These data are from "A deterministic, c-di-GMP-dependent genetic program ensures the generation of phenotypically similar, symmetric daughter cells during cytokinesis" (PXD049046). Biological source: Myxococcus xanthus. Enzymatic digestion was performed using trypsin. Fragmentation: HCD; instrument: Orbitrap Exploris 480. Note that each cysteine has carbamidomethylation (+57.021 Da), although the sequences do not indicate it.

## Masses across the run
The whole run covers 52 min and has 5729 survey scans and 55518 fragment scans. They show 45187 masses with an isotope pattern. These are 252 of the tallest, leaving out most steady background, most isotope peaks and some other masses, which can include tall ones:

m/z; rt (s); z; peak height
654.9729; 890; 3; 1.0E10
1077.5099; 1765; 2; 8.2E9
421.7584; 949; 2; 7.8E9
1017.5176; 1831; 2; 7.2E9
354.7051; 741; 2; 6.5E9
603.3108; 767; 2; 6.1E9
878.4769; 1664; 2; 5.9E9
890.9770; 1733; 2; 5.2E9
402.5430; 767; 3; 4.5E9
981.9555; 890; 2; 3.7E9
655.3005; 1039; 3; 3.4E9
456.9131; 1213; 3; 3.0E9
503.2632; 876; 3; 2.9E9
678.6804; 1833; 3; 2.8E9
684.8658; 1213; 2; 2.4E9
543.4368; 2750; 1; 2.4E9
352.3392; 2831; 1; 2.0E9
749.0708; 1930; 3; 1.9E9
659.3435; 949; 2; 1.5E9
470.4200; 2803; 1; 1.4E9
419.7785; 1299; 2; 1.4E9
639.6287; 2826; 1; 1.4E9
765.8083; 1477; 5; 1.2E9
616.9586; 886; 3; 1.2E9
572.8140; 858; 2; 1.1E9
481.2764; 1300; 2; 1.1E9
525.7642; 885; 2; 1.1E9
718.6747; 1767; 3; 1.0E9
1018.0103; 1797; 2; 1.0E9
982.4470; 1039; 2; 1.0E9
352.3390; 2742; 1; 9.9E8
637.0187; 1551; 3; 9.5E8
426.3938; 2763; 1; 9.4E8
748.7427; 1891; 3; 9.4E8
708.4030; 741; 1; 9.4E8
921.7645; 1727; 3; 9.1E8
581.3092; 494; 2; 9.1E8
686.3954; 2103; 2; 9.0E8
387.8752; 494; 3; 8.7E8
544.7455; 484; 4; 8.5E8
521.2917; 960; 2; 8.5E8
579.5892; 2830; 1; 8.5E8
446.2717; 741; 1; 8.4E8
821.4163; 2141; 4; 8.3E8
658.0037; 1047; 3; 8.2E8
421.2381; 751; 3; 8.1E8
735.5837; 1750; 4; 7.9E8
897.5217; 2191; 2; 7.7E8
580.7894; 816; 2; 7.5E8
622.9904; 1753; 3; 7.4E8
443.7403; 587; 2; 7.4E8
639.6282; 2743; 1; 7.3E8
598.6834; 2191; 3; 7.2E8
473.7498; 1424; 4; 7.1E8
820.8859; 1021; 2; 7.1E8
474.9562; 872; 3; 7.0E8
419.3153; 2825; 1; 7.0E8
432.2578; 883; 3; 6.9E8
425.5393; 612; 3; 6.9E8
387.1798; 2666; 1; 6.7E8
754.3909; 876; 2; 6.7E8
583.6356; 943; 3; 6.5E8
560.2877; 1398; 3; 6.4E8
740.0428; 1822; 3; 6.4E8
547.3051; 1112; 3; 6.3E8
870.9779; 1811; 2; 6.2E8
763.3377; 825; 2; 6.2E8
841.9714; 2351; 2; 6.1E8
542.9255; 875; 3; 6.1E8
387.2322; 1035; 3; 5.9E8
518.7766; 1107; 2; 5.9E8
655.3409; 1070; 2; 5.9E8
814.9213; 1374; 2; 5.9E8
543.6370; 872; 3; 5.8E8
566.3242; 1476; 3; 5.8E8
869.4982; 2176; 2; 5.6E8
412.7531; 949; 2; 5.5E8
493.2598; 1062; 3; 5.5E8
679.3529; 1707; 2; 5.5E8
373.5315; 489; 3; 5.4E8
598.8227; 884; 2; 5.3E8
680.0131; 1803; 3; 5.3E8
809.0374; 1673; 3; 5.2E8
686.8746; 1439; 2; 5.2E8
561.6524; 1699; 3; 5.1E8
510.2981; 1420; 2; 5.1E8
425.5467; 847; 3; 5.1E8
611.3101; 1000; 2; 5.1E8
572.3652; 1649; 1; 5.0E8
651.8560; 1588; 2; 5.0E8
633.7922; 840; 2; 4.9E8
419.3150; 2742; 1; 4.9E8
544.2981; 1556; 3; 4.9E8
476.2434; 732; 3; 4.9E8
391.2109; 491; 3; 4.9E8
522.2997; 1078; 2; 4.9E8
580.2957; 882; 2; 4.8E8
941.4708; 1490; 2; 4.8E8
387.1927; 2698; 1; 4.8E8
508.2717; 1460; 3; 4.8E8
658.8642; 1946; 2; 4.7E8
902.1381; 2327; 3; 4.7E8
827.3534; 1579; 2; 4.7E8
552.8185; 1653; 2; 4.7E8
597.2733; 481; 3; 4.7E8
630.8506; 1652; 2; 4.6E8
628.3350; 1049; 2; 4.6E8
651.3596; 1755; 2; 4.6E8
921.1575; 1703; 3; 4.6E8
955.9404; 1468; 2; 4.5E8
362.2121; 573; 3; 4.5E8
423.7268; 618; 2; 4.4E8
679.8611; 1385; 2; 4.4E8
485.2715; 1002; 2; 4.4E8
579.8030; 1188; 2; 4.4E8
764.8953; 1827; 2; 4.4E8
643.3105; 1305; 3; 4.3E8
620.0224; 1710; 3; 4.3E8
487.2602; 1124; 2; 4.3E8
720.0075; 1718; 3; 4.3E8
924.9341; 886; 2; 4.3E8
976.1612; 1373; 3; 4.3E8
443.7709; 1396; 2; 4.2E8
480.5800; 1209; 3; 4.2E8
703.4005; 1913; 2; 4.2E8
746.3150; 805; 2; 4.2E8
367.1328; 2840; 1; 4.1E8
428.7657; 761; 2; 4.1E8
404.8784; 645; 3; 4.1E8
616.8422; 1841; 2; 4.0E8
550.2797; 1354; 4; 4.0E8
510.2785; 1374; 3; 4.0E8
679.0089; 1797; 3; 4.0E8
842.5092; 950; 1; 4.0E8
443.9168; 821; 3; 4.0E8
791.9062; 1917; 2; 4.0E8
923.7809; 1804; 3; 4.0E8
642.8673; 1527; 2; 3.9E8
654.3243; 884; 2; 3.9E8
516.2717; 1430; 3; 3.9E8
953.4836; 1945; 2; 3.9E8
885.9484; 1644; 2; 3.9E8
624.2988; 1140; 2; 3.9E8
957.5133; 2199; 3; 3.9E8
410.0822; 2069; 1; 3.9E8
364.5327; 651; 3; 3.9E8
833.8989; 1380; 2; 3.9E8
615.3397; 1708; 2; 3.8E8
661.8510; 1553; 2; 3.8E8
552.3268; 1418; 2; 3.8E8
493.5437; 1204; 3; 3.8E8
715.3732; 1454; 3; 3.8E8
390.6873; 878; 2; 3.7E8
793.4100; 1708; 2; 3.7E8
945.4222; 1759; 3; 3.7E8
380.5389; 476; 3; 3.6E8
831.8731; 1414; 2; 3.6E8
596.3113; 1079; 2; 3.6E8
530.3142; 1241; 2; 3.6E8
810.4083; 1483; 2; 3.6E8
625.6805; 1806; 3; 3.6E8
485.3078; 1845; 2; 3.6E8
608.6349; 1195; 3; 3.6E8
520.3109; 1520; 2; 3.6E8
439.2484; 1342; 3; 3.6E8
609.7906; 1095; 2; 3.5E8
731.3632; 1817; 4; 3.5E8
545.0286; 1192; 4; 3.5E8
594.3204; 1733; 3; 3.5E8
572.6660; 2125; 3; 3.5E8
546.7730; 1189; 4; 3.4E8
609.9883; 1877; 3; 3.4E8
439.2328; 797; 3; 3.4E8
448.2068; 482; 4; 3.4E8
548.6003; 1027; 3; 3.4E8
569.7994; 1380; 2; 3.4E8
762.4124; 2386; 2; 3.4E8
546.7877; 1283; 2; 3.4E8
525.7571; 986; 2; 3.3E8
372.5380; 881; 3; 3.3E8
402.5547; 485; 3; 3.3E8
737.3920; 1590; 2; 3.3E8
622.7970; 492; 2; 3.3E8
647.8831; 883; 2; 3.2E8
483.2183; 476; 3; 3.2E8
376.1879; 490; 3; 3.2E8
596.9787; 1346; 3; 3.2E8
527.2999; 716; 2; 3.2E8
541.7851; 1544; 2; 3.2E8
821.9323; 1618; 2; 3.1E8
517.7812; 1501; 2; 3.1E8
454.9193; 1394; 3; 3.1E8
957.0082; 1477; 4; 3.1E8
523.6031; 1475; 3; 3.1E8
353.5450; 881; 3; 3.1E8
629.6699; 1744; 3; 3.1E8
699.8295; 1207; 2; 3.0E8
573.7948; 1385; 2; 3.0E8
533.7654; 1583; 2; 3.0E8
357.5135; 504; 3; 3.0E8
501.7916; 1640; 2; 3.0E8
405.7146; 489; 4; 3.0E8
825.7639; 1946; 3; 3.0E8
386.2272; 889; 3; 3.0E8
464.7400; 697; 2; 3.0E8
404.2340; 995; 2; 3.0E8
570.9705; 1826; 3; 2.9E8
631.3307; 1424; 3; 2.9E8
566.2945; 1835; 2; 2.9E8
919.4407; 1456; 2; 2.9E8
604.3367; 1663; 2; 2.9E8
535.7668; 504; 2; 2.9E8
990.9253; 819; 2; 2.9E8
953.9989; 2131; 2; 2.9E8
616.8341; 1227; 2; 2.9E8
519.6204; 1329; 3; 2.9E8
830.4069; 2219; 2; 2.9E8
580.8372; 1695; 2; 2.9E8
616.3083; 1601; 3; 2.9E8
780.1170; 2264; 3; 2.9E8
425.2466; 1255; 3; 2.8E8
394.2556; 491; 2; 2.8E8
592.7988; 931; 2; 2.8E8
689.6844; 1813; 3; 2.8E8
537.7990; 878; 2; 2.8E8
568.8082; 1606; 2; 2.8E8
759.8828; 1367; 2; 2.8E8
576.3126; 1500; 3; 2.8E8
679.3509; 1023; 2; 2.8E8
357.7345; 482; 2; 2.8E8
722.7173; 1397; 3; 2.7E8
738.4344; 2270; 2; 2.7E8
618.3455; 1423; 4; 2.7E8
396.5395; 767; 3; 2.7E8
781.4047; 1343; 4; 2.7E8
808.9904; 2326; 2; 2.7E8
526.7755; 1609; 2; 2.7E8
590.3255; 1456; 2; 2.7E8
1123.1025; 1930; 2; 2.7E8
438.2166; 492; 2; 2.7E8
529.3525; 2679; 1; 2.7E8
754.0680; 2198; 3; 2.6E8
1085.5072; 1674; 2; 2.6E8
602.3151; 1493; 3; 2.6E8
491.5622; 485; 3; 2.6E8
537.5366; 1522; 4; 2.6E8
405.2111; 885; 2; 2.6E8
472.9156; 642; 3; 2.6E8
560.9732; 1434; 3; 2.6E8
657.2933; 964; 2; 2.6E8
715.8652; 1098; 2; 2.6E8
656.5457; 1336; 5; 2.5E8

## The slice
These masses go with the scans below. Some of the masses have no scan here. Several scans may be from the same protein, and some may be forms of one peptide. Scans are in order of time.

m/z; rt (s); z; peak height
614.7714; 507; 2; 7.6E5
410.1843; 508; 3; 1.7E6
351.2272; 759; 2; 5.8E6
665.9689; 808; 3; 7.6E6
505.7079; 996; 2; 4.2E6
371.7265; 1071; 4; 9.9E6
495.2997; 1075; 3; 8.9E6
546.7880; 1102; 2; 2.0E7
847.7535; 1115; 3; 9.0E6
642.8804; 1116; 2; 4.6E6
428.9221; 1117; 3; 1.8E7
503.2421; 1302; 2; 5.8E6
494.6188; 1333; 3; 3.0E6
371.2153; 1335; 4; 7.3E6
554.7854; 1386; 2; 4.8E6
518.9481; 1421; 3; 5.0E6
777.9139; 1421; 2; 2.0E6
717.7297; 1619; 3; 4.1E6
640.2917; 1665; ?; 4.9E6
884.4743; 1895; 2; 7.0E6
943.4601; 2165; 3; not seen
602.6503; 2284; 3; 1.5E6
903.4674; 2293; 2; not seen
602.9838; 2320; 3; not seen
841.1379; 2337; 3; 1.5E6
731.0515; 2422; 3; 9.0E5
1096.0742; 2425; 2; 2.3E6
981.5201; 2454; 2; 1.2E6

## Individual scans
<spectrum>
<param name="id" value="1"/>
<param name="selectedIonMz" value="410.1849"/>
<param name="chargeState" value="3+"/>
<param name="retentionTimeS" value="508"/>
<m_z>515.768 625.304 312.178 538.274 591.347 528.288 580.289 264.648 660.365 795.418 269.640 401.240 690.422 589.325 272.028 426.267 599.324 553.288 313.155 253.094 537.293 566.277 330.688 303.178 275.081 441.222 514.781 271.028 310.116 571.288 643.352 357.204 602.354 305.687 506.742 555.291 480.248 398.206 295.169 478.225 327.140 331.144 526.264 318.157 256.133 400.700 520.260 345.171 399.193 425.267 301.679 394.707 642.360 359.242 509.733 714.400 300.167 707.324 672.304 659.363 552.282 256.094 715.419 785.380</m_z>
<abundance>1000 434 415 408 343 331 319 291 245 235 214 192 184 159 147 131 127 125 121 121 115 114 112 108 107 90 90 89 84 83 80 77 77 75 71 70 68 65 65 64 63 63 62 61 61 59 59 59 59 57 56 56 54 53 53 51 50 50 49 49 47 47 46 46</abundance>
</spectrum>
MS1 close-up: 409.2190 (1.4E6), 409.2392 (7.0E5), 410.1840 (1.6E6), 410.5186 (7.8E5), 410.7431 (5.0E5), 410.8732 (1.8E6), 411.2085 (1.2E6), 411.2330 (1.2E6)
Fragment annotation: 625.304 is y5, 312.178 is y2, 538.274 is y4, 795.418 is y7, 269.640 is y4^2, 313.155 is y5^2, 275.081 is internal-GCG, 441.222 is y3, 506.742 is y9^2, 398.206 is y7^2, 478.225 is y8^2, 331.144 is internal-CGI, 520.260 is y4-H2O, 256.094 is b3-H2O
Suggested sequence: DTGCGISPEHR
Confidence in the match: 99%
Source protein: histidine kinase (BHS09_04775, A0AAE6KQL8)

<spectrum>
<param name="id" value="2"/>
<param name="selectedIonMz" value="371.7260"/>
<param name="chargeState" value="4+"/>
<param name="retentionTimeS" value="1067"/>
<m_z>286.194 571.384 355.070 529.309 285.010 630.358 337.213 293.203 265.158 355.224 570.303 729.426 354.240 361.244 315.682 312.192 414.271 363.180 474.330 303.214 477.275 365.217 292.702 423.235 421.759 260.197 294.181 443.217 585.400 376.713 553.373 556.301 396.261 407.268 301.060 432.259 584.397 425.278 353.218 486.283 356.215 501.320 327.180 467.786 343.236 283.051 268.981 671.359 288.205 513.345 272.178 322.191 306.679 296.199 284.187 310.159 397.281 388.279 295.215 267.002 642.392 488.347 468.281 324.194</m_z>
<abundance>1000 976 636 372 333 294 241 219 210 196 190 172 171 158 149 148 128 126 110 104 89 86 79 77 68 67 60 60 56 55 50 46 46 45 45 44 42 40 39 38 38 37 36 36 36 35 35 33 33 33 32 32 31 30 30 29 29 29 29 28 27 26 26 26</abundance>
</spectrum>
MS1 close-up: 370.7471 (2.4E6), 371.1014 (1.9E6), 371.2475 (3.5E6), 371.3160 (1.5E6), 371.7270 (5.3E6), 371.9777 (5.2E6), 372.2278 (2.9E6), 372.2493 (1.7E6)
Fragment annotation: 529.309 is y4, 630.358 is y5, 265.158 is y4^2, 729.426 is y6, 315.682 is y5^2, 414.271 is b4, 303.214 is y2, 477.275 is y8-H2O^2, 365.217 is y6^2, 421.759 is y7^2, 396.261 is b4-H2O, 432.259 is y3, 486.283 is y8^2, 356.215 is y6-H2O^2, 343.236 is internal-KLT, 513.345 is b5, 306.679 is y5-H2O^2, 296.199 is b3-NH3, 295.215 is b3-H2O
Suggested sequence: AKLTVEIVTPEKR
Confidence in the match: 99%
Source protein: ATP synthase epsilon chain (atpC, Q1CX38)

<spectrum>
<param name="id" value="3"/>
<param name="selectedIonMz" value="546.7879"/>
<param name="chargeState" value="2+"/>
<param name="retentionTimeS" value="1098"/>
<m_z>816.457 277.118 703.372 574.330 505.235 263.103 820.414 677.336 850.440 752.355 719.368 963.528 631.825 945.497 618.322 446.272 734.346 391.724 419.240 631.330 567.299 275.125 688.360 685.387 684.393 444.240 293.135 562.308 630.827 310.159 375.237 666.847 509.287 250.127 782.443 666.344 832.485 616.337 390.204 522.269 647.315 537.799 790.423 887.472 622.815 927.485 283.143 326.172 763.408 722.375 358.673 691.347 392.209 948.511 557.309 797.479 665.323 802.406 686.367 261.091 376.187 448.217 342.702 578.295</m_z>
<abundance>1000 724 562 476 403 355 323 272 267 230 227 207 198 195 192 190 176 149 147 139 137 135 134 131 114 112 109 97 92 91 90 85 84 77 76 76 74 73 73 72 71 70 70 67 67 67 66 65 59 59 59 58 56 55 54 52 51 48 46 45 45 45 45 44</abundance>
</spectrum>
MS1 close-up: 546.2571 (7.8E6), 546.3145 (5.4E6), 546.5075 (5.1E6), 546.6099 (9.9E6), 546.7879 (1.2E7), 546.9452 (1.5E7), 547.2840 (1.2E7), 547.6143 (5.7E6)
Fragment annotation: 816.457 is y7, 277.118 is b2, 703.372 is y6, 574.330 is y5, 945.497 is y8, 446.272 is y4, 375.237 is y3, 390.204 is b3, 927.485 is y8-H2O, 557.309 is y5-NH3
Suggested sequence: FELEQATVR
Confidence in the match: 99%
Source protein: ATP synthase epsilon chain (atpC, Q1CX38)
Likely also present: DFLEANKTTLGSDAR (3+, m/z 546.61): 263.103 is b2, 376.187 is b3, 448.217 is y4, 505.235 is y5, 618.322 is y6, 719.368 is y7, 820.414 is y8, 948.511 is y9

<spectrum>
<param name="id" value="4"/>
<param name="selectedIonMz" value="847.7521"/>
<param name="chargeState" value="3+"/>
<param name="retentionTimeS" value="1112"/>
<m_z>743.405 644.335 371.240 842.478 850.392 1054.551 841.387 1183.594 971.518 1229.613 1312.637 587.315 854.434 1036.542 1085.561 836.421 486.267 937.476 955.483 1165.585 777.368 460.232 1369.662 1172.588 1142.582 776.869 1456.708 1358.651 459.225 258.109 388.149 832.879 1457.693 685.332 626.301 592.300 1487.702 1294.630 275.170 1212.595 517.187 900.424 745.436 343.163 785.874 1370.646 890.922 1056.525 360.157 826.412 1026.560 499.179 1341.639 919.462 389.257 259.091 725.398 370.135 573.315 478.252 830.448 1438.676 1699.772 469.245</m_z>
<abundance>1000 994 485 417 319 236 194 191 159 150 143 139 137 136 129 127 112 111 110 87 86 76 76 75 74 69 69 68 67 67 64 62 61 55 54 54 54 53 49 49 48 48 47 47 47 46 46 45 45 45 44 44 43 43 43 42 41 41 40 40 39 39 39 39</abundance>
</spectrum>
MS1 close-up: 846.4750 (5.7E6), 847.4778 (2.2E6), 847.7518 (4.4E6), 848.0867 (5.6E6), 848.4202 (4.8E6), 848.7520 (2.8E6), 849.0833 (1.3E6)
Fragment annotation: 743.405 is y7, 644.335 is y6, 371.240 is y3, 842.478 is y8, 850.392 is b15^2, 1054.551 is b9, 841.387 is b15-H2O^2, 1183.594 is b10, 971.518 is y9, 1229.613 is y12, 1312.637 is b11, 587.315 is y5, 854.434 is b7, 1036.542 is b9-H2O, 1085.561 is y10, 836.421 is b7-H2O, 486.267 is y4, 937.476 is b8-H2O, 955.483 is b8, 1165.585 is b10-H2O, 777.368 is b14-NH3^2, 1369.662 is b12, 1172.588 is y11, 1142.582 is y21^2, 776.869 is b14-H2O^2, 1456.708 is b13, 1358.651 is y13, 258.109 is b2, 388.149 is internal-EGSN, 685.332 is b12^2, 592.300 is b10^2, 1487.702 is y14, 1294.630 is b11-H2O, 1212.595 is y12-NH3, 343.163 is internal-NEV, 785.874 is b14^2, 890.922 is b16-H2O^2, 1026.560 is a9, 1341.639 is y13-NH3, 259.091 is internal-EE, 725.398 is y7-H2O, 478.252 is b8^2, 1438.676 is b13-H2O, 1699.772 is b15, 469.245 is y4-NH3
Suggested sequence: EQTERPITVEEGSNEVVGTDPVR
Confidence in the match: 99%
Source protein: UDP-N-acetylglucosamine 2-epimerase (MXAN_1101, Q1DDB2)

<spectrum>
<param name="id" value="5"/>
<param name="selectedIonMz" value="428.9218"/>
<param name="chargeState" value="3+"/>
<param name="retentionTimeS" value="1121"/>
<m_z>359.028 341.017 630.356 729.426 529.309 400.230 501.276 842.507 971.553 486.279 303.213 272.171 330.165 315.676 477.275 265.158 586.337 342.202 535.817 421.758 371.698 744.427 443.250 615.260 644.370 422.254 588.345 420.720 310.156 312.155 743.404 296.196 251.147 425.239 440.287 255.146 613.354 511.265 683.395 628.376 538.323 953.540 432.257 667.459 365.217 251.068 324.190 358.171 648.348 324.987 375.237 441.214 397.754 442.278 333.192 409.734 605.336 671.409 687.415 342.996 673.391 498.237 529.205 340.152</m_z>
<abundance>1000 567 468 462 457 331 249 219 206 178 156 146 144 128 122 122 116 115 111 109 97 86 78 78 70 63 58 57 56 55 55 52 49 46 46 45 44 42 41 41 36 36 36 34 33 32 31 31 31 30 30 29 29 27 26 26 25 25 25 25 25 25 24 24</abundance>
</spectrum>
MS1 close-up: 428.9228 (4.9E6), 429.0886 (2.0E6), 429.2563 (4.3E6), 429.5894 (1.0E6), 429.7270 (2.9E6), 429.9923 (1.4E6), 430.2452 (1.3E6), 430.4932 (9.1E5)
Relative to scan 2, the neutral mass is about 199.13 Da lighter. The peaks in common include scan 2's y3, y4, y4^2, y5, y6, y6^2, y7^2 and y8^2.
Fragment annotation: 630.356 is y5, 729.426 is y6, 529.309 is y4, 842.507 is y7, 971.553 is y8, 486.279 is y8^2, 303.213 is y2, 330.165 is internal-TVE, 477.275 is y8-H2O^2, 265.158 is y4^2, 586.337 is y10^2, 342.202 is internal-VEI, 535.817 is y9^2, 421.758 is y7^2, 443.250 is b4, 312.155 is internal-TVE-H2O, 296.196 is b3-H2O, 425.239 is b4-H2O, 538.323 is b5-H2O, 953.540 is y8-H2O, 432.257 is y3, 365.217 is y6^2, 324.190 is internal-VEI-H2O
Suggested sequence: LTVEIVTPEKR
Confidence in the match: 99%
Source protein: ATP synthase epsilon chain (atpC, Q1CX38)

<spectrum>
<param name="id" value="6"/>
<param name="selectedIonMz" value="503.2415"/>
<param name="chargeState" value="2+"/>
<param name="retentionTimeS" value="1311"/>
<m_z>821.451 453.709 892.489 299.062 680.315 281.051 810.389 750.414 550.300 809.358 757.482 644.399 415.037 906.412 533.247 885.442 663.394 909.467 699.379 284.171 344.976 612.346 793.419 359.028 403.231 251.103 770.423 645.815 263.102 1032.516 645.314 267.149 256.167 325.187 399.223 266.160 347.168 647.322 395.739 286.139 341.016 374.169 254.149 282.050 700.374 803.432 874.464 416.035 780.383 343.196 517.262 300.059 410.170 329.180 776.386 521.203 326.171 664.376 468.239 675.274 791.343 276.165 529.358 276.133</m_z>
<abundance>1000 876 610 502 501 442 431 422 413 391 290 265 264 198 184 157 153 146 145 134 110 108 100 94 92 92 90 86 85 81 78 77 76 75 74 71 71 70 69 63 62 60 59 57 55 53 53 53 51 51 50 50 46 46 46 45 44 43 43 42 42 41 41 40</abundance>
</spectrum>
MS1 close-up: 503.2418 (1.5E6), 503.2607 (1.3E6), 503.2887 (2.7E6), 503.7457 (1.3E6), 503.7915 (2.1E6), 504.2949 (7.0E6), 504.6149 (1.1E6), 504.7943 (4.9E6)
Fragment annotation: 453.709 is y7^2, 680.315 is y5, 809.358 is y6, 906.412 is y7, 533.247 is y4, 347.168 is y3, 374.169 is internal-PEF, 326.171 is b3, 675.274 is internal-PEFWD, 791.343 is y6-H2O
Suggested sequence: VPEFWDGR
Confidence in the match: 99%
Source protein: UDP-N-acetylglucosamine 2-epimerase (MXAN_1101, Q1DDB2)
Likely also present: IAASIFVER (2+, m/z 503.29): 256.167 is b3, 343.196 is b4, 403.231 is y3, 550.300 is y4, 750.414 is y6, 821.451 is y7, 892.489 is y8

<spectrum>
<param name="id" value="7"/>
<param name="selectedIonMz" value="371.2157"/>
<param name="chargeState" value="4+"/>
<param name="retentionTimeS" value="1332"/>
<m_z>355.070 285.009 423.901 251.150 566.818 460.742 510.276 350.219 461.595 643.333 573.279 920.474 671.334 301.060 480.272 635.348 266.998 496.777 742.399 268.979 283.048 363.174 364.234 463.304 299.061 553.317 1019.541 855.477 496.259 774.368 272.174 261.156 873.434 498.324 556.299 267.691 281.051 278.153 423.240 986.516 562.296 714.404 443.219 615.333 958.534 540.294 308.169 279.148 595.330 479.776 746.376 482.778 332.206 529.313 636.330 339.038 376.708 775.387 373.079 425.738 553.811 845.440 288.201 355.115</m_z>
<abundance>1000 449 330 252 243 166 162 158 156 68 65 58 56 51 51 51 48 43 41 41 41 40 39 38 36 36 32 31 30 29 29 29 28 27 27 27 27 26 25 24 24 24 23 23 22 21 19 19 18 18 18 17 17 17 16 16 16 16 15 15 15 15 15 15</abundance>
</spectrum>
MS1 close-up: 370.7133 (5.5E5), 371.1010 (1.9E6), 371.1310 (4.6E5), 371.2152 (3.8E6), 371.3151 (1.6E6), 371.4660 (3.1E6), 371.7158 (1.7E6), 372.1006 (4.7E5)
Fragment annotation: 423.901 is y11^3, 566.818 is y10^2, 460.742 is y8^2, 510.276 is y9^2, 350.219 is b3, 461.595 is y12^3, 920.474 is y8, 635.348 is y11^2, 364.234 is internal-IHI, 463.304 is b4, 1019.541 is y9, 278.153 is y2, 332.206 is b3-H2O, 529.313 is b10^2, 775.387 is y6-NH3
Suggested sequence: VIHIVGARPNFMK
Confidence in the match: 99%
Source protein: UDP-N-acetylglucosamine 2-epimerase (MXAN_1101, Q1DDB2)

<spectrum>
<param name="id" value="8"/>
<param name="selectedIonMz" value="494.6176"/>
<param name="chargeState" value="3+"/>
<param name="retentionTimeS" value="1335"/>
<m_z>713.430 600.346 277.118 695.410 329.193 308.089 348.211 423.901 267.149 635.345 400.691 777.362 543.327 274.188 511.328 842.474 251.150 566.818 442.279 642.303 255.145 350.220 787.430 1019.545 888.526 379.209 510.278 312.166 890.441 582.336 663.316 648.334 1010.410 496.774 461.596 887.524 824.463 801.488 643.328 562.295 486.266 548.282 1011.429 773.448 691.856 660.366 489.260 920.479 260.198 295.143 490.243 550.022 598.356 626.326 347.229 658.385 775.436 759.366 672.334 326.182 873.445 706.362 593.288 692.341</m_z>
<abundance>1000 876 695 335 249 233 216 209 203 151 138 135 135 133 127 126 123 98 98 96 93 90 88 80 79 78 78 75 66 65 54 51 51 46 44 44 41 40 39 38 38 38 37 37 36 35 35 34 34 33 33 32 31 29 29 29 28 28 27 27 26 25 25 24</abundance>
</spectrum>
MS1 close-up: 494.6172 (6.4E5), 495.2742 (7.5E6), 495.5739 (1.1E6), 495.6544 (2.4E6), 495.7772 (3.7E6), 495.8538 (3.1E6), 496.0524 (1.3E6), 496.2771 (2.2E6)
The same neutral mass as scan 7, in a different charge state and at about the same time. Recurring here: scan 7's b3, y8, y9, y9^2, y10^2, y11^2, y11^3 and y12^3.
Fragment annotation: 423.901 is y11^3, 635.345 is y11^2, 566.818 is y10^2, 350.220 is b3, 1019.545 is y9, 510.278 is y9^2, 461.596 is y12^3, 920.479 is y8
Suggested sequence: VIHIVGARPNFMK
Confidence in the match: 90%
Source protein: UDP-N-acetylglucosamine 2-epimerase (MXAN_1101, Q1DDB2)
Likely also present: FEIGTLPGR (2+, m/z 495.27): 277.118 is b2, 329.193 is y3, 442.279 is y4, 543.327 is y5, 600.346 is y6, 713.430 is y7, 842.474 is y8

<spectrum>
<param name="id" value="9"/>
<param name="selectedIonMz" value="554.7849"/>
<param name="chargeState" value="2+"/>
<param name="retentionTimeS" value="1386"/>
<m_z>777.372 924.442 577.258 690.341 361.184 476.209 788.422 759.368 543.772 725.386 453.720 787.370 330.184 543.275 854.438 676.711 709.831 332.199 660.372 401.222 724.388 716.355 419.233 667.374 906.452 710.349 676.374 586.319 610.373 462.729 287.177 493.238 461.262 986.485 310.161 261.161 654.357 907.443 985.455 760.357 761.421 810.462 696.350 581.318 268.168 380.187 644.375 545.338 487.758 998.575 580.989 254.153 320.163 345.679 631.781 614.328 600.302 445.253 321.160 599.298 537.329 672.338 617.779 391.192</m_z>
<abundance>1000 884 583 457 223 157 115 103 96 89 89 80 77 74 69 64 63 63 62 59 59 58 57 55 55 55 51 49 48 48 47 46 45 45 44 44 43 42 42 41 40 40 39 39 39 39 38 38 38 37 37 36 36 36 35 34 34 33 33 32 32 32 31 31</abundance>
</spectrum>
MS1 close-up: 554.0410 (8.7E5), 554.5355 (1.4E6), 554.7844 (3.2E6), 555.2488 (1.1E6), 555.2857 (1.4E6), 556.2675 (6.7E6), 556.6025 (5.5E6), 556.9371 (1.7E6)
Fragment annotation: 777.372 is y7, 924.442 is y8, 577.258 is y5, 690.341 is y6, 361.184 is y3, 476.209 is y4, 759.368 is y7-H2O, 453.720 is y8-H2O^2, 332.199 is b3, 401.222 is b4-H2O, 419.233 is b4, 462.729 is y8^2, 261.161 is internal-LF, 760.357 is y7-NH3, 380.187 is y7-H2O^2, 345.679 is y6^2, 672.338 is y6-H2O
Suggested sequence: ALFSLTDEGR
Confidence in the match: 99%
Source protein: Transcriptional regulator, MarR family (MXAN_6592, Q1CY10)

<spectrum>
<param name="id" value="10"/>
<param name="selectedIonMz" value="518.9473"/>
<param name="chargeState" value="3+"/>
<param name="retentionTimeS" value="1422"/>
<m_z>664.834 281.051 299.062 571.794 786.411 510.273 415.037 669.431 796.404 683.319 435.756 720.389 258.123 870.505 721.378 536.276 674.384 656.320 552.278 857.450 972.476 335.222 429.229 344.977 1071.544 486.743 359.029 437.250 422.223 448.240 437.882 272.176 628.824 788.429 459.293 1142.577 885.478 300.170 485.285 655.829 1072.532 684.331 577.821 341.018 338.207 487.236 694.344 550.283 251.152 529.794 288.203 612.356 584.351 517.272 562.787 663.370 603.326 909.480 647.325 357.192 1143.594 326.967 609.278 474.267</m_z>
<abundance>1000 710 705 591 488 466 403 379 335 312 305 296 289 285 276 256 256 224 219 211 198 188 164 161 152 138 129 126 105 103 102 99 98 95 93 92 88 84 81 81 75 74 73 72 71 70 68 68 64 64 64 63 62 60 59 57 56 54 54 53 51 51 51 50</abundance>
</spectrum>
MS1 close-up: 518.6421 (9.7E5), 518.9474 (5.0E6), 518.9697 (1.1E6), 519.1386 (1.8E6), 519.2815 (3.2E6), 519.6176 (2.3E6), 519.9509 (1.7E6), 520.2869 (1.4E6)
Fragment annotation: 664.834 is y12^2, 571.794 is y11^2, 720.389 is y7, 721.378 is y13^2, 536.276 is y10^2, 656.320 is y12-NH3^2, 857.450 is y8, 972.476 is y9, 429.229 is y8^2, 1071.544 is y10, 486.743 is y9^2, 422.223 is y4, 1142.577 is y11, 655.829 is y12-H2O^2, 550.283 is y5, 562.787 is y11-H2O^2, 663.370 is y6, 357.192 is internal-WAV
Suggested sequence: LLWAVDHGLQSTSK
Confidence in the match: 99%
Source protein: Transcriptional regulator, MarR family (MXAN_6592, Q1CY10)
Likely also present: RLQSVSDVPLAGLAK (3+, m/z 518.64): 459.293 is y5, 485.285 is b4, 584.351 is b5, 669.431 is y7, 786.411 is b7, 885.478 is b8

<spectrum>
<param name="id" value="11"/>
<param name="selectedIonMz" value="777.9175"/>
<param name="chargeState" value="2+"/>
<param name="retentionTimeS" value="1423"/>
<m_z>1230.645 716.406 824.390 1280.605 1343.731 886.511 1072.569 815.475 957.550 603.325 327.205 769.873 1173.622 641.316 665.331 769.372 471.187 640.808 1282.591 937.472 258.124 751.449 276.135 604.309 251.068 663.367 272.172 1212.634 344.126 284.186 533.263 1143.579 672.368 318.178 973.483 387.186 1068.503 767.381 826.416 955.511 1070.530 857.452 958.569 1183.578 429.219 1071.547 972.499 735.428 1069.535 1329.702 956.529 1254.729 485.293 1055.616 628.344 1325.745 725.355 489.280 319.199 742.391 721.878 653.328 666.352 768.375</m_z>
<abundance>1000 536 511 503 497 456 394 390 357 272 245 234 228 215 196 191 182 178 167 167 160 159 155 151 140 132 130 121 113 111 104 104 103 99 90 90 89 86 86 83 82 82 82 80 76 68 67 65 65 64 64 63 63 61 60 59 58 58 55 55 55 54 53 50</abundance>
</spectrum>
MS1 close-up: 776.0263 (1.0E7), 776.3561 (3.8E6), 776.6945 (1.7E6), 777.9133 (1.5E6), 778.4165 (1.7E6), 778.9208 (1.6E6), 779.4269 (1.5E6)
Same neutral mass as scan 10, at another charge and at about the same time. Shared peaks include that scan's y6, y8, y8^2 and y10.
Fragment annotation: 663.367 is y6, 533.263 is y5-NH3, 857.452 is y8, 429.219 is y8^2, 1071.547 is y10
Suggested sequence: LLWAVDHGLQSTSK
Confidence in the match: 60%
Source protein: Transcriptional regulator, MarR family (MXAN_6592, Q1CY10), if the peptide is right
Likely also present: QFPDMIGYASQGGGK (2+, m/z 778.36): 276.135 is b2, 318.178 is y4, 604.309 is y7, 824.390 is y9, 937.472 is y10

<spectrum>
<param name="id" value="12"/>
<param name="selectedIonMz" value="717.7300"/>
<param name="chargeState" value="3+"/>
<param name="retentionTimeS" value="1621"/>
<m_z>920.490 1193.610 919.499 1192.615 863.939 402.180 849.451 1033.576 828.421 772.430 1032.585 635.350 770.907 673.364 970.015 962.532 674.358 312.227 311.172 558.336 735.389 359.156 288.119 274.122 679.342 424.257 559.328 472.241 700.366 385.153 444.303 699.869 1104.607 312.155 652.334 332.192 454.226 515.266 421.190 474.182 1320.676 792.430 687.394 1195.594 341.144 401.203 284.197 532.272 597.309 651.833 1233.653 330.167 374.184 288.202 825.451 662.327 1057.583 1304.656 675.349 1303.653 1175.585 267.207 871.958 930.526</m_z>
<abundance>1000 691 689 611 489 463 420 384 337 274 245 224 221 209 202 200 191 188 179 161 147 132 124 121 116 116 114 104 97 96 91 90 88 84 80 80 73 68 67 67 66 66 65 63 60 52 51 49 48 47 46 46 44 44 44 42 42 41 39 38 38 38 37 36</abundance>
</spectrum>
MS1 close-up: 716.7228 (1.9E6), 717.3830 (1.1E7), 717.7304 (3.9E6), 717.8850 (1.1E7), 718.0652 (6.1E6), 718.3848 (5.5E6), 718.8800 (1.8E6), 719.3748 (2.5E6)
Fragment annotation: 920.490 is y18^2, 863.939 is y17^2, 828.421 is y16^2, 635.350 is y12^2, 770.907 is y15^2, 970.015 is y19^2, 312.227 is b3, 735.389 is y14^2, 700.366 is y13^2 M+1, 699.869 is y13^2, 687.394 is y6, 284.197 is internal-VLA
Suggested sequence: VLVLADAAEPVTGIDVEGARR
Confidence in the match: 90%
Source protein: ATP synthase epsilon chain (atpC, Q1CX38)
Likely also present: ISEAALGLFAEGQK (2+, m/z 717.38): 330.167 is b3, 332.192 is y3, 401.203 is b4, 472.241 is b5, 532.272 is y5, 679.342 is y6, 792.430 is y7, 849.451 is y8, 962.532 is y9, 1104.607 is y11, 1233.653 is y12, 1320.676 is y13

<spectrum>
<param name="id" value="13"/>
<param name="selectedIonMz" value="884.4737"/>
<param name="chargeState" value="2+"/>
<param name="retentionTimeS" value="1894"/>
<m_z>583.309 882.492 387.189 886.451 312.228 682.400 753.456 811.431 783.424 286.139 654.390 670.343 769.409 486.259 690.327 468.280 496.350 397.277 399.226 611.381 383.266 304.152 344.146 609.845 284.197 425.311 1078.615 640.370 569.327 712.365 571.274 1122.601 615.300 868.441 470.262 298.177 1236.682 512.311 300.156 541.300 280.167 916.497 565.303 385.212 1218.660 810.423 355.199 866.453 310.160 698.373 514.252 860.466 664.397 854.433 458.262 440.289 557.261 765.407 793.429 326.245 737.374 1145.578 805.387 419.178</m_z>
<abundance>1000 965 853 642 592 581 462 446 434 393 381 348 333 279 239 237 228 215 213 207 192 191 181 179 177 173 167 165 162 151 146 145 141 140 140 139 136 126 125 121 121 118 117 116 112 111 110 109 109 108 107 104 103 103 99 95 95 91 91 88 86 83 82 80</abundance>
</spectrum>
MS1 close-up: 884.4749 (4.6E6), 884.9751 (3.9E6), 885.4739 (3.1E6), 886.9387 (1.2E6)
Fragment annotation: 583.309 is internal-PVTGID, 882.492 is b9, 387.189 is internal-TGID, 886.451 is y9, 312.228 is b3, 753.456 is b8, 286.139 is y3-H2O, 690.327 is y7, 468.280 is internal-PVTGI, 496.350 is b5, 399.226 is internal-VLAD, 611.381 is b6, 304.152 is y3, 344.146 is internal-DVE, 284.197 is internal-VLA, 425.311 is b4, 1078.615 is b11, 571.274 is y6-H2O, 868.441 is y9-H2O, 298.177 is internal-PVT, 1236.682 is b13, 300.156 is internal-LAD, 280.167 is internal-PVT-H2O, 355.199 is internal-PVTG, 514.252 is y5-H2O, 664.397 is b7-H2O, 326.245 is internal-LVL, 419.178 is y4
Suggested sequence: VLVLADAAEPVTGIDVEG
Confidence in the match: 99%
Source protein: ATP synthase epsilon chain (atpC, Q1CX38)

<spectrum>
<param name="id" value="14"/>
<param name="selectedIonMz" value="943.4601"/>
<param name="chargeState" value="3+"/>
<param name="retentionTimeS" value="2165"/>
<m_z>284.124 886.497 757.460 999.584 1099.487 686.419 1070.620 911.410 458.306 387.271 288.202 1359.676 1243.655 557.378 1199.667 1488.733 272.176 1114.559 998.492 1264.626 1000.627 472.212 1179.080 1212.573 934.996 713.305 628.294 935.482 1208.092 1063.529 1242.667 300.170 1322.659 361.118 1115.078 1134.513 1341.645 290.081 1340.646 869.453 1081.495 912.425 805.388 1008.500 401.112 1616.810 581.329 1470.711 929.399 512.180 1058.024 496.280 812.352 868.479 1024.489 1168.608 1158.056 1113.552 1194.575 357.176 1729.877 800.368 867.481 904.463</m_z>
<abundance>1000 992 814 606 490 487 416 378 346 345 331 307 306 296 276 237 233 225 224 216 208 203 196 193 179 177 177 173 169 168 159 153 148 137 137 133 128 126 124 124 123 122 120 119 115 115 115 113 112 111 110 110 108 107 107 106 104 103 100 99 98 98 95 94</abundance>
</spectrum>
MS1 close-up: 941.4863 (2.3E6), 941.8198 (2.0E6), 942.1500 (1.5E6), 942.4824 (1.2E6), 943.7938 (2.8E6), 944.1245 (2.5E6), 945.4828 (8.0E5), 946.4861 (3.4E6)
Fragment annotation: 284.124 is internal-PAD, 886.497 is y8, 757.460 is y7, 999.584 is y9, 1099.487 is b12, 686.419 is y6, 1070.620 is y10, 458.306 is y4, 387.271 is y3, 288.202 is y2, 1359.676 is y12, 557.378 is y5, 1199.667 is y11, 1488.733 is y13, 472.212 is b5, 1179.080 is y22^2, 1212.573 is b13, 713.305 is b8, 361.118 is internal-CEA, 1341.645 is b14 M+1, 290.081 is internal-EC, 1340.646 is b14, 1081.495 is b12-H2O, 1616.810 is y14, 1470.711 is y13-H2O, 929.399 is b10, 868.479 is y8-H2O, 1194.575 is b13-H2O, 357.176 is b4, 1729.877 is y15
Suggested sequence: STPADPGSSEAVLQECEALEAEVAVLR
Confidence in the match: 99%
Source protein: Uncharacterized protein (MXAN_0371, Q1DFC8)

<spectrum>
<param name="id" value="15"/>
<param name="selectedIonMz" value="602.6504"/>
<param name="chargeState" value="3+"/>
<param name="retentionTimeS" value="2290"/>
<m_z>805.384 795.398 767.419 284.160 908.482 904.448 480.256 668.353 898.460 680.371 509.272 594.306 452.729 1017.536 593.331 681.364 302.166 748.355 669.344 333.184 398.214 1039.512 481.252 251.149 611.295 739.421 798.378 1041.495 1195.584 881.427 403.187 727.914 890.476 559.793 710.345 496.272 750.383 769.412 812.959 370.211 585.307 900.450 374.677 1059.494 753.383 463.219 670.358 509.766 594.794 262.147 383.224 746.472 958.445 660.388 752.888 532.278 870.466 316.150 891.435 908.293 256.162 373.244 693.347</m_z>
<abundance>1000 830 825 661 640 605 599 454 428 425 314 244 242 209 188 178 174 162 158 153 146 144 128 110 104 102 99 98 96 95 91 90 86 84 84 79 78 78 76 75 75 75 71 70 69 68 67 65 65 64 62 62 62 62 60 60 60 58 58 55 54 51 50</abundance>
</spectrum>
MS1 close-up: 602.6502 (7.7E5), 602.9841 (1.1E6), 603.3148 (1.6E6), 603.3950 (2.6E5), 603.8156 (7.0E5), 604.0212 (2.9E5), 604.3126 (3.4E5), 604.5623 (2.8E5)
Fragment annotation: 795.398 is y7, 767.419 is b7, 908.482 is y8, 480.256 is y4, 668.353 is b6, 898.460 is b8, 680.371 is y6, 593.331 is y5, 333.184 is y3, 398.214 is b3, 1039.512 is y9, 251.149 is b2, 739.421 is a7, 1195.584 is b11-H2O, 881.427 is b8-NH3, 890.476 is y8-H2O, 750.383 is b7-NH3, 463.219 is internal-DSLF, 262.147 is y2, 870.466 is a8, 316.150 is internal-IDS
Suggested sequence: IHFVGNVMIDSLFASR
Confidence in the match: 99%
Source protein: UDP-N-acetylglucosamine 2-epimerase (MXAN_1101, Q1DDB2)
Likely also present: STLVGHDTFTK (2+, m/z 603.31): 496.272 is y4, 710.345 is b7, 748.355 is y6, 805.384 is y7, 904.448 is y8, 1017.536 is y9

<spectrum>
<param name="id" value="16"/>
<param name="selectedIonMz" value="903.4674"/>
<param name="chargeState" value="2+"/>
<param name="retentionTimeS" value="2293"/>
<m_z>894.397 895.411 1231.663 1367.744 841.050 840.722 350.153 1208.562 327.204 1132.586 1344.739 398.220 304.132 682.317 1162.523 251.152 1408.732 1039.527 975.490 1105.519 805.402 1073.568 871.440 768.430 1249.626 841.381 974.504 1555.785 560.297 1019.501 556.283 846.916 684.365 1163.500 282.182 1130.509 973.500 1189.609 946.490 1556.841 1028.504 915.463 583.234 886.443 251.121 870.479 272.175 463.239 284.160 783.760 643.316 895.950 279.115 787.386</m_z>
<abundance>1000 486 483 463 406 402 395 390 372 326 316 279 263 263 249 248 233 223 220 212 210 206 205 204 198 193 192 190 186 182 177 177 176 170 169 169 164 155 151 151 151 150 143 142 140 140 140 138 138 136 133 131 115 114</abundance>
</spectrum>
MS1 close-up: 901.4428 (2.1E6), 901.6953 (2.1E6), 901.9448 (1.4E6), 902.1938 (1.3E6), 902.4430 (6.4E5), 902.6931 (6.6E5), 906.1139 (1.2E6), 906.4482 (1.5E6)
The same neutral mass as scan 15, at another charge and at about the same time. The peaks in common include scan 15's b2, b3 and y9.
Fragment annotation: 398.220 is b3, 251.152 is b2, 1408.732 is y13, 1039.527 is y9, 1555.785 is y14, 463.239 is y4-NH3
Suggested sequence: IHFVGNVMIDSLFASR
Confidence in the match: 90%
Source protein: UDP-N-acetylglucosamine 2-epimerase (MXAN_1101, Q1DDB2)
Likely also present: VGM(+15.99)VPAGAAALIAAGHTVLIETNAGVGSGIPDSEYQR (4+, m/z 902.97): 304.132 is b3, 682.317 is y5, 894.397 is y7, 1208.562 is y11

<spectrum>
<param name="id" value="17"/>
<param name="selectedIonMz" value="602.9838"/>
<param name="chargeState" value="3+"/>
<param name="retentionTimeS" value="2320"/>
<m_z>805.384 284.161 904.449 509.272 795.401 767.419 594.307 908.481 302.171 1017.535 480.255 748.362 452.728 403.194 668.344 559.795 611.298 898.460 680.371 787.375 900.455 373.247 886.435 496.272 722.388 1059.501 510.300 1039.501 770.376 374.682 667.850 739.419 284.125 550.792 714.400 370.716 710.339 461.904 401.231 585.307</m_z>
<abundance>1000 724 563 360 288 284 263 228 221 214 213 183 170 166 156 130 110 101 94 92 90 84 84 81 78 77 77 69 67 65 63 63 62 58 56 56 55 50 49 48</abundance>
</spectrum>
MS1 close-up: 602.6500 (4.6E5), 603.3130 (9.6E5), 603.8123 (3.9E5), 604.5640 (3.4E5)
Fragment annotation: 795.401 is y7, 767.419 is b7, 908.481 is y8, 480.255 is y4, 668.344 is b6, 898.460 is b8, 680.371 is y6, 739.419 is a7
Suggested sequence: IHFVGNVMIDSLFASR as its M+1 isotope
Confidence in the match: 90%
Source protein: UDP-N-acetylglucosamine 2-epimerase (MXAN_1101, Q1DDB2)

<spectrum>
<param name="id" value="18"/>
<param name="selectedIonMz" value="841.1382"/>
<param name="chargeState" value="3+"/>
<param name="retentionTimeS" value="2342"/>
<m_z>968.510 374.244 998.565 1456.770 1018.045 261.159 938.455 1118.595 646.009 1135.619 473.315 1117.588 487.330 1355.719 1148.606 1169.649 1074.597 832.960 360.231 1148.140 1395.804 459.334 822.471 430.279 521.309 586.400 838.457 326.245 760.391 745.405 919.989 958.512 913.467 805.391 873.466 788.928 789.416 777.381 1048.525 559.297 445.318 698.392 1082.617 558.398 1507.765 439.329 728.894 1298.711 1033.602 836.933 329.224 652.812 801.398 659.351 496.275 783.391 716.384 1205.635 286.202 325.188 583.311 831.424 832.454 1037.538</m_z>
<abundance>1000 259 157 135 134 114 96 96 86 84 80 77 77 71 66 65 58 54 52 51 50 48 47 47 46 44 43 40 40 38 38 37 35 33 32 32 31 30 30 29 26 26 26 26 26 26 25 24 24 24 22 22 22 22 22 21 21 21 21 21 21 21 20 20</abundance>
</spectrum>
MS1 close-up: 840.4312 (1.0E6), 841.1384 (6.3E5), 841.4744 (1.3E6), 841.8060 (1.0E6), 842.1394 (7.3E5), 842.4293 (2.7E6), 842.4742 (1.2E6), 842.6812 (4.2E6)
Fragment annotation: 968.510 is y16^2, 374.244 is b3, 998.565 is y10, 1018.045 is y17^2, 261.159 is internal-LF, 938.455 is internal-PYVSK(+226.08)H, 1118.595 is y11-NH3, 1135.619 is y11, 473.315 is internal-LFLV, 487.330 is b4, 1074.597 is y18^2, 360.231 is internal-FLV, 1148.140 is y19^2, 459.334 is a4, 430.279 is y4, 586.400 is b5, 838.457 is y14^2, 745.405 is y12^2, 919.989 is y15^2, 788.928 is y13^2, 801.398 is internal-PYVSK(+226.08)
Suggested sequence: LLFLVPYVSK(+226.08)HPGVTVDALAR
Confidence in the match: 90%
Source protein: DNA-binding protein (BHS09_06710, A0AAE6FX24)

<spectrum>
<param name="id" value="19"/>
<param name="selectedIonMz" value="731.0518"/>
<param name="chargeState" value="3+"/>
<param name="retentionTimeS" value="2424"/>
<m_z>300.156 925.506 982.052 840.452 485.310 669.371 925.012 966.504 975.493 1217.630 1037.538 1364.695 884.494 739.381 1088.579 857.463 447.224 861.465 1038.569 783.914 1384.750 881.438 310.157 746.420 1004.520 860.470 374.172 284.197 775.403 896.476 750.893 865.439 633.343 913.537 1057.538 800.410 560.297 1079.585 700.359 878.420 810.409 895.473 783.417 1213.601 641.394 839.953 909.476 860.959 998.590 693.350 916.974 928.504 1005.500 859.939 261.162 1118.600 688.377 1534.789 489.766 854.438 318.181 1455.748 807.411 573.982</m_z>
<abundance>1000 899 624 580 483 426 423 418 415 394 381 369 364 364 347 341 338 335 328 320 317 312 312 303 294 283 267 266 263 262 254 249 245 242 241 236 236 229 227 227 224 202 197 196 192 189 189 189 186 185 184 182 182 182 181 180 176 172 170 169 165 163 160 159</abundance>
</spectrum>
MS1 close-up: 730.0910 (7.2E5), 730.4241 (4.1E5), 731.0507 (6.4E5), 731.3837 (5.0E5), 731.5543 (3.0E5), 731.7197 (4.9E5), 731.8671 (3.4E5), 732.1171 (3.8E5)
Fragment annotation: 300.156 is b3, 447.224 is y5, 881.438 is y17-NH3^2, 865.439 is b8, 1057.538 is y10, 560.297 is y6, 700.359 is b7-H2O, 1213.601 is y12, 1534.789 is b14, 1455.748 is y14-H2O, 807.411 is b15-H2O^2
Suggested sequence: IADLFASFLGVEDRPIQAASA
Confidence in the match: 90%
Source protein: UDP-N-acetylglucosamine 2-epimerase (MXAN_1101, Q1DDB2)

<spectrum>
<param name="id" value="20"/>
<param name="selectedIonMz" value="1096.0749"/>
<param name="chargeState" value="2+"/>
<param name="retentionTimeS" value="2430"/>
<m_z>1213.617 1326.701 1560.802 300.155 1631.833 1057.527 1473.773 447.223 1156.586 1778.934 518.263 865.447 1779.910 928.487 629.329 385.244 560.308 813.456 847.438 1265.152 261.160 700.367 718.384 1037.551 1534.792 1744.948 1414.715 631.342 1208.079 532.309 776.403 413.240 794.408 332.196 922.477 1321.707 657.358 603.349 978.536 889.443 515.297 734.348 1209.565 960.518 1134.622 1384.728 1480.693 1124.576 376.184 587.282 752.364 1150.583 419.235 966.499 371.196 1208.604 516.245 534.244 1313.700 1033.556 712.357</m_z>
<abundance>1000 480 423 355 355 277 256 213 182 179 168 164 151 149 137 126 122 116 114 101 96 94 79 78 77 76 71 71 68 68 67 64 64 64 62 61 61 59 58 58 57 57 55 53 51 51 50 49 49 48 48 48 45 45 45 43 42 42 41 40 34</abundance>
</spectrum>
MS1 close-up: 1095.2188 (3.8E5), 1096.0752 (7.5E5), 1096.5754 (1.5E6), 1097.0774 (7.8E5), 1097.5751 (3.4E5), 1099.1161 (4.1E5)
Same neutral mass as scan 19, at another charge and at about the same time. Shared peaks include that scan's b3, b8, b14, y5, y10 and y12.
Fragment annotation: 1213.617 is y12, 1326.701 is y13, 1560.802 is y15, 300.155 is b3, 1631.833 is b15, 1057.527 is y10, 1473.773 is y14, 447.223 is y5, 1156.586 is y11, 865.447 is b8, 928.487 is y9, 385.244 is a4, 560.308 is b5, 813.456 is y8, 847.438 is b8-H2O, 261.160 is internal-LF, 700.367 is b7-H2O, 718.384 is b7, 1534.792 is b14, 631.342 is b6, 413.240 is b4, 332.196 is internal-LFA, 657.358 is y7, 603.349 is a6, 978.536 is b9, 960.518 is b9-H2O, 1134.622 is b11
Suggested sequence: IADLFASFLGVEDRPIQAASA
Confidence in the match: 99%
Source protein: UDP-N-acetylglucosamine 2-epimerase (MXAN_1101, Q1DDB2)

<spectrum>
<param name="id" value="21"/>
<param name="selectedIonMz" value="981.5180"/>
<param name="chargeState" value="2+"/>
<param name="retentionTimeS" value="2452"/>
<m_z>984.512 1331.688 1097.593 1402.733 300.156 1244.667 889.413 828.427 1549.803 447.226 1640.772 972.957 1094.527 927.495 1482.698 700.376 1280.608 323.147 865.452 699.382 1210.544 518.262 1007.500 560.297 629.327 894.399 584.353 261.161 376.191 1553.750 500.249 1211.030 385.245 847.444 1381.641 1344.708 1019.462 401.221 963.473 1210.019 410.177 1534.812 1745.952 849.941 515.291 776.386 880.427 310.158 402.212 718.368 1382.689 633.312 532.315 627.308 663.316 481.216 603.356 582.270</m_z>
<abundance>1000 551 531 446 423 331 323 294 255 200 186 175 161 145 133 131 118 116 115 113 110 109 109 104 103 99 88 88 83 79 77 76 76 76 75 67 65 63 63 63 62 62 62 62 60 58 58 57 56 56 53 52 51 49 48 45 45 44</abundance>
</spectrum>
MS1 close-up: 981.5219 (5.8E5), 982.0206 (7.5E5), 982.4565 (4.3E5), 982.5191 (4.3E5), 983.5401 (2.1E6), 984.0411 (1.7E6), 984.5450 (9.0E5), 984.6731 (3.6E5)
Compared with scan 19, the neutral mass is about 229.11 Da lighter. Recurring here: scan 19's b3, b8 and b14. Moved by the same mass: that scan's y10 to 828.427 (y7 here).
Fragment annotation: 984.512 is y9, 1331.688 is y12, 1097.593 is y10, 1402.733 is y13, 300.156 is b3, 1244.667 is y11, 828.427 is y7, 1549.803 is y14, 447.226 is internal-ADLF, 927.495 is y8, 700.376 is b7-H2O, 865.452 is b8, 699.382 is y6, 584.353 is y5, 261.161 is internal-LF, 500.249 is internal-VEDR, 847.444 is b8-H2O, 1534.812 is b14, 718.368 is b7
Suggested sequence: IADLFASFLGVEDRPIQA
Confidence in the match: 99%
Source protein: UDP-N-acetylglucosamine 2-epimerase (MXAN_1101, Q1DDB2)

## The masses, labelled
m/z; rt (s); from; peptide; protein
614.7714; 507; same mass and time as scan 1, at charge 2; DTGCGISPEHR; histidine kinase (A0AAE6KQL8)
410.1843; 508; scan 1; DTGCGISPEHR; histidine kinase (A0AAE6KQL8)
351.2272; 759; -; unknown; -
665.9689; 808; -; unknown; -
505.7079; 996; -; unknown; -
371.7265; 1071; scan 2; AKLTVEIVTPEKR; atpC
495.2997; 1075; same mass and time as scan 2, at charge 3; AKLTVEIVTPEKR; atpC
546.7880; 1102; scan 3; FELEQATVR; atpC
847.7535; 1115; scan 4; EQTERPITVEEGSNEVVGTDPVR; UDP-N-acetylglucosamine 2-epimerase (Q1DDB2)
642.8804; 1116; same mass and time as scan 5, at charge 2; LTVEIVTPEKR; atpC
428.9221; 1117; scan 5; LTVEIVTPEKR; atpC
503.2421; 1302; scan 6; VPEFWDGR; UDP-N-acetylglucosamine 2-epimerase (Q1DDB2)
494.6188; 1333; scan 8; VIHIVGARPNFMK; UDP-N-acetylglucosamine 2-epimerase (Q1DDB2)
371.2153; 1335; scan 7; VIHIVGARPNFMK; UDP-N-acetylglucosamine 2-epimerase (Q1DDB2)
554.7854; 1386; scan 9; ALFSLTDEGR; Transcriptional regulator, MarR family (Q1CY10)
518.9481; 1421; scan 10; LLWAVDHGLQSTSK; Transcriptional regulator, MarR family (Q1CY10)
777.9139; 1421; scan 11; LLWAVDHGLQSTSK (uncertain); Transcriptional regulator, MarR family (Q1CY10), if the peptide is right
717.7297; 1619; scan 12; VLVLADAAEPVTGIDVEGARR; atpC
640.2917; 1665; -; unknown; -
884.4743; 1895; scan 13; VLVLADAAEPVTGIDVEG; atpC
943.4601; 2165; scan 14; STPADPGSSEAVLQECEALEAEVAVLR; Uncharacterized protein (Q1DFC8)
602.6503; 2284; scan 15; IHFVGNVMIDSLFASR; UDP-N-acetylglucosamine 2-epimerase (Q1DDB2)
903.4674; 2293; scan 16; IHFVGNVMIDSLFASR; UDP-N-acetylglucosamine 2-epimerase (Q1DDB2)
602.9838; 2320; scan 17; IHFVGNVMIDSLFASR as its M+1 isotope; UDP-N-acetylglucosamine 2-epimerase (Q1DDB2)
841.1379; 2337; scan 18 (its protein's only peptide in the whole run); LLFLVPYVSK(+226.08)HPGVTVDALAR; DNA-binding protein (A0AAE6FX24) (rests on one peptide)
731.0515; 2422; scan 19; IADLFASFLGVEDRPIQAASA; UDP-N-acetylglucosamine 2-epimerase (Q1DDB2)
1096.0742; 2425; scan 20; IADLFASFLGVEDRPIQAASA; UDP-N-acetylglucosamine 2-epimerase (Q1DDB2)
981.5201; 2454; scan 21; IADLFASFLGVEDRPIQA; UDP-N-acetylglucosamine 2-epimerase (Q1DDB2)

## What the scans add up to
- Scans 2, 3, 5, 12 and 13: 5 peptides of ATP synthase epsilon chain (atpC, Q1CX38). These scans cover residues 2-14, 75-95 and 114-122 of its 136 residues.
- Scans 4, 6, 7, 8, 15, 16, 17, 19, 20 and 21: 6 peptides of UDP-N-acetylglucosamine 2-epimerase (MXAN_1101, Q1DDB2). These scans cover residues 4-16, 166-181, 304-326, 344-351 and 356-376 of its 376 residues.
- Scans 9 and 10: 2 peptides of Transcriptional regulator, MarR family (MXAN_6592, Q1CY10). These scans cover residues 38-51 and 117-126 of its 187 residues. Scan 11 may belong here too.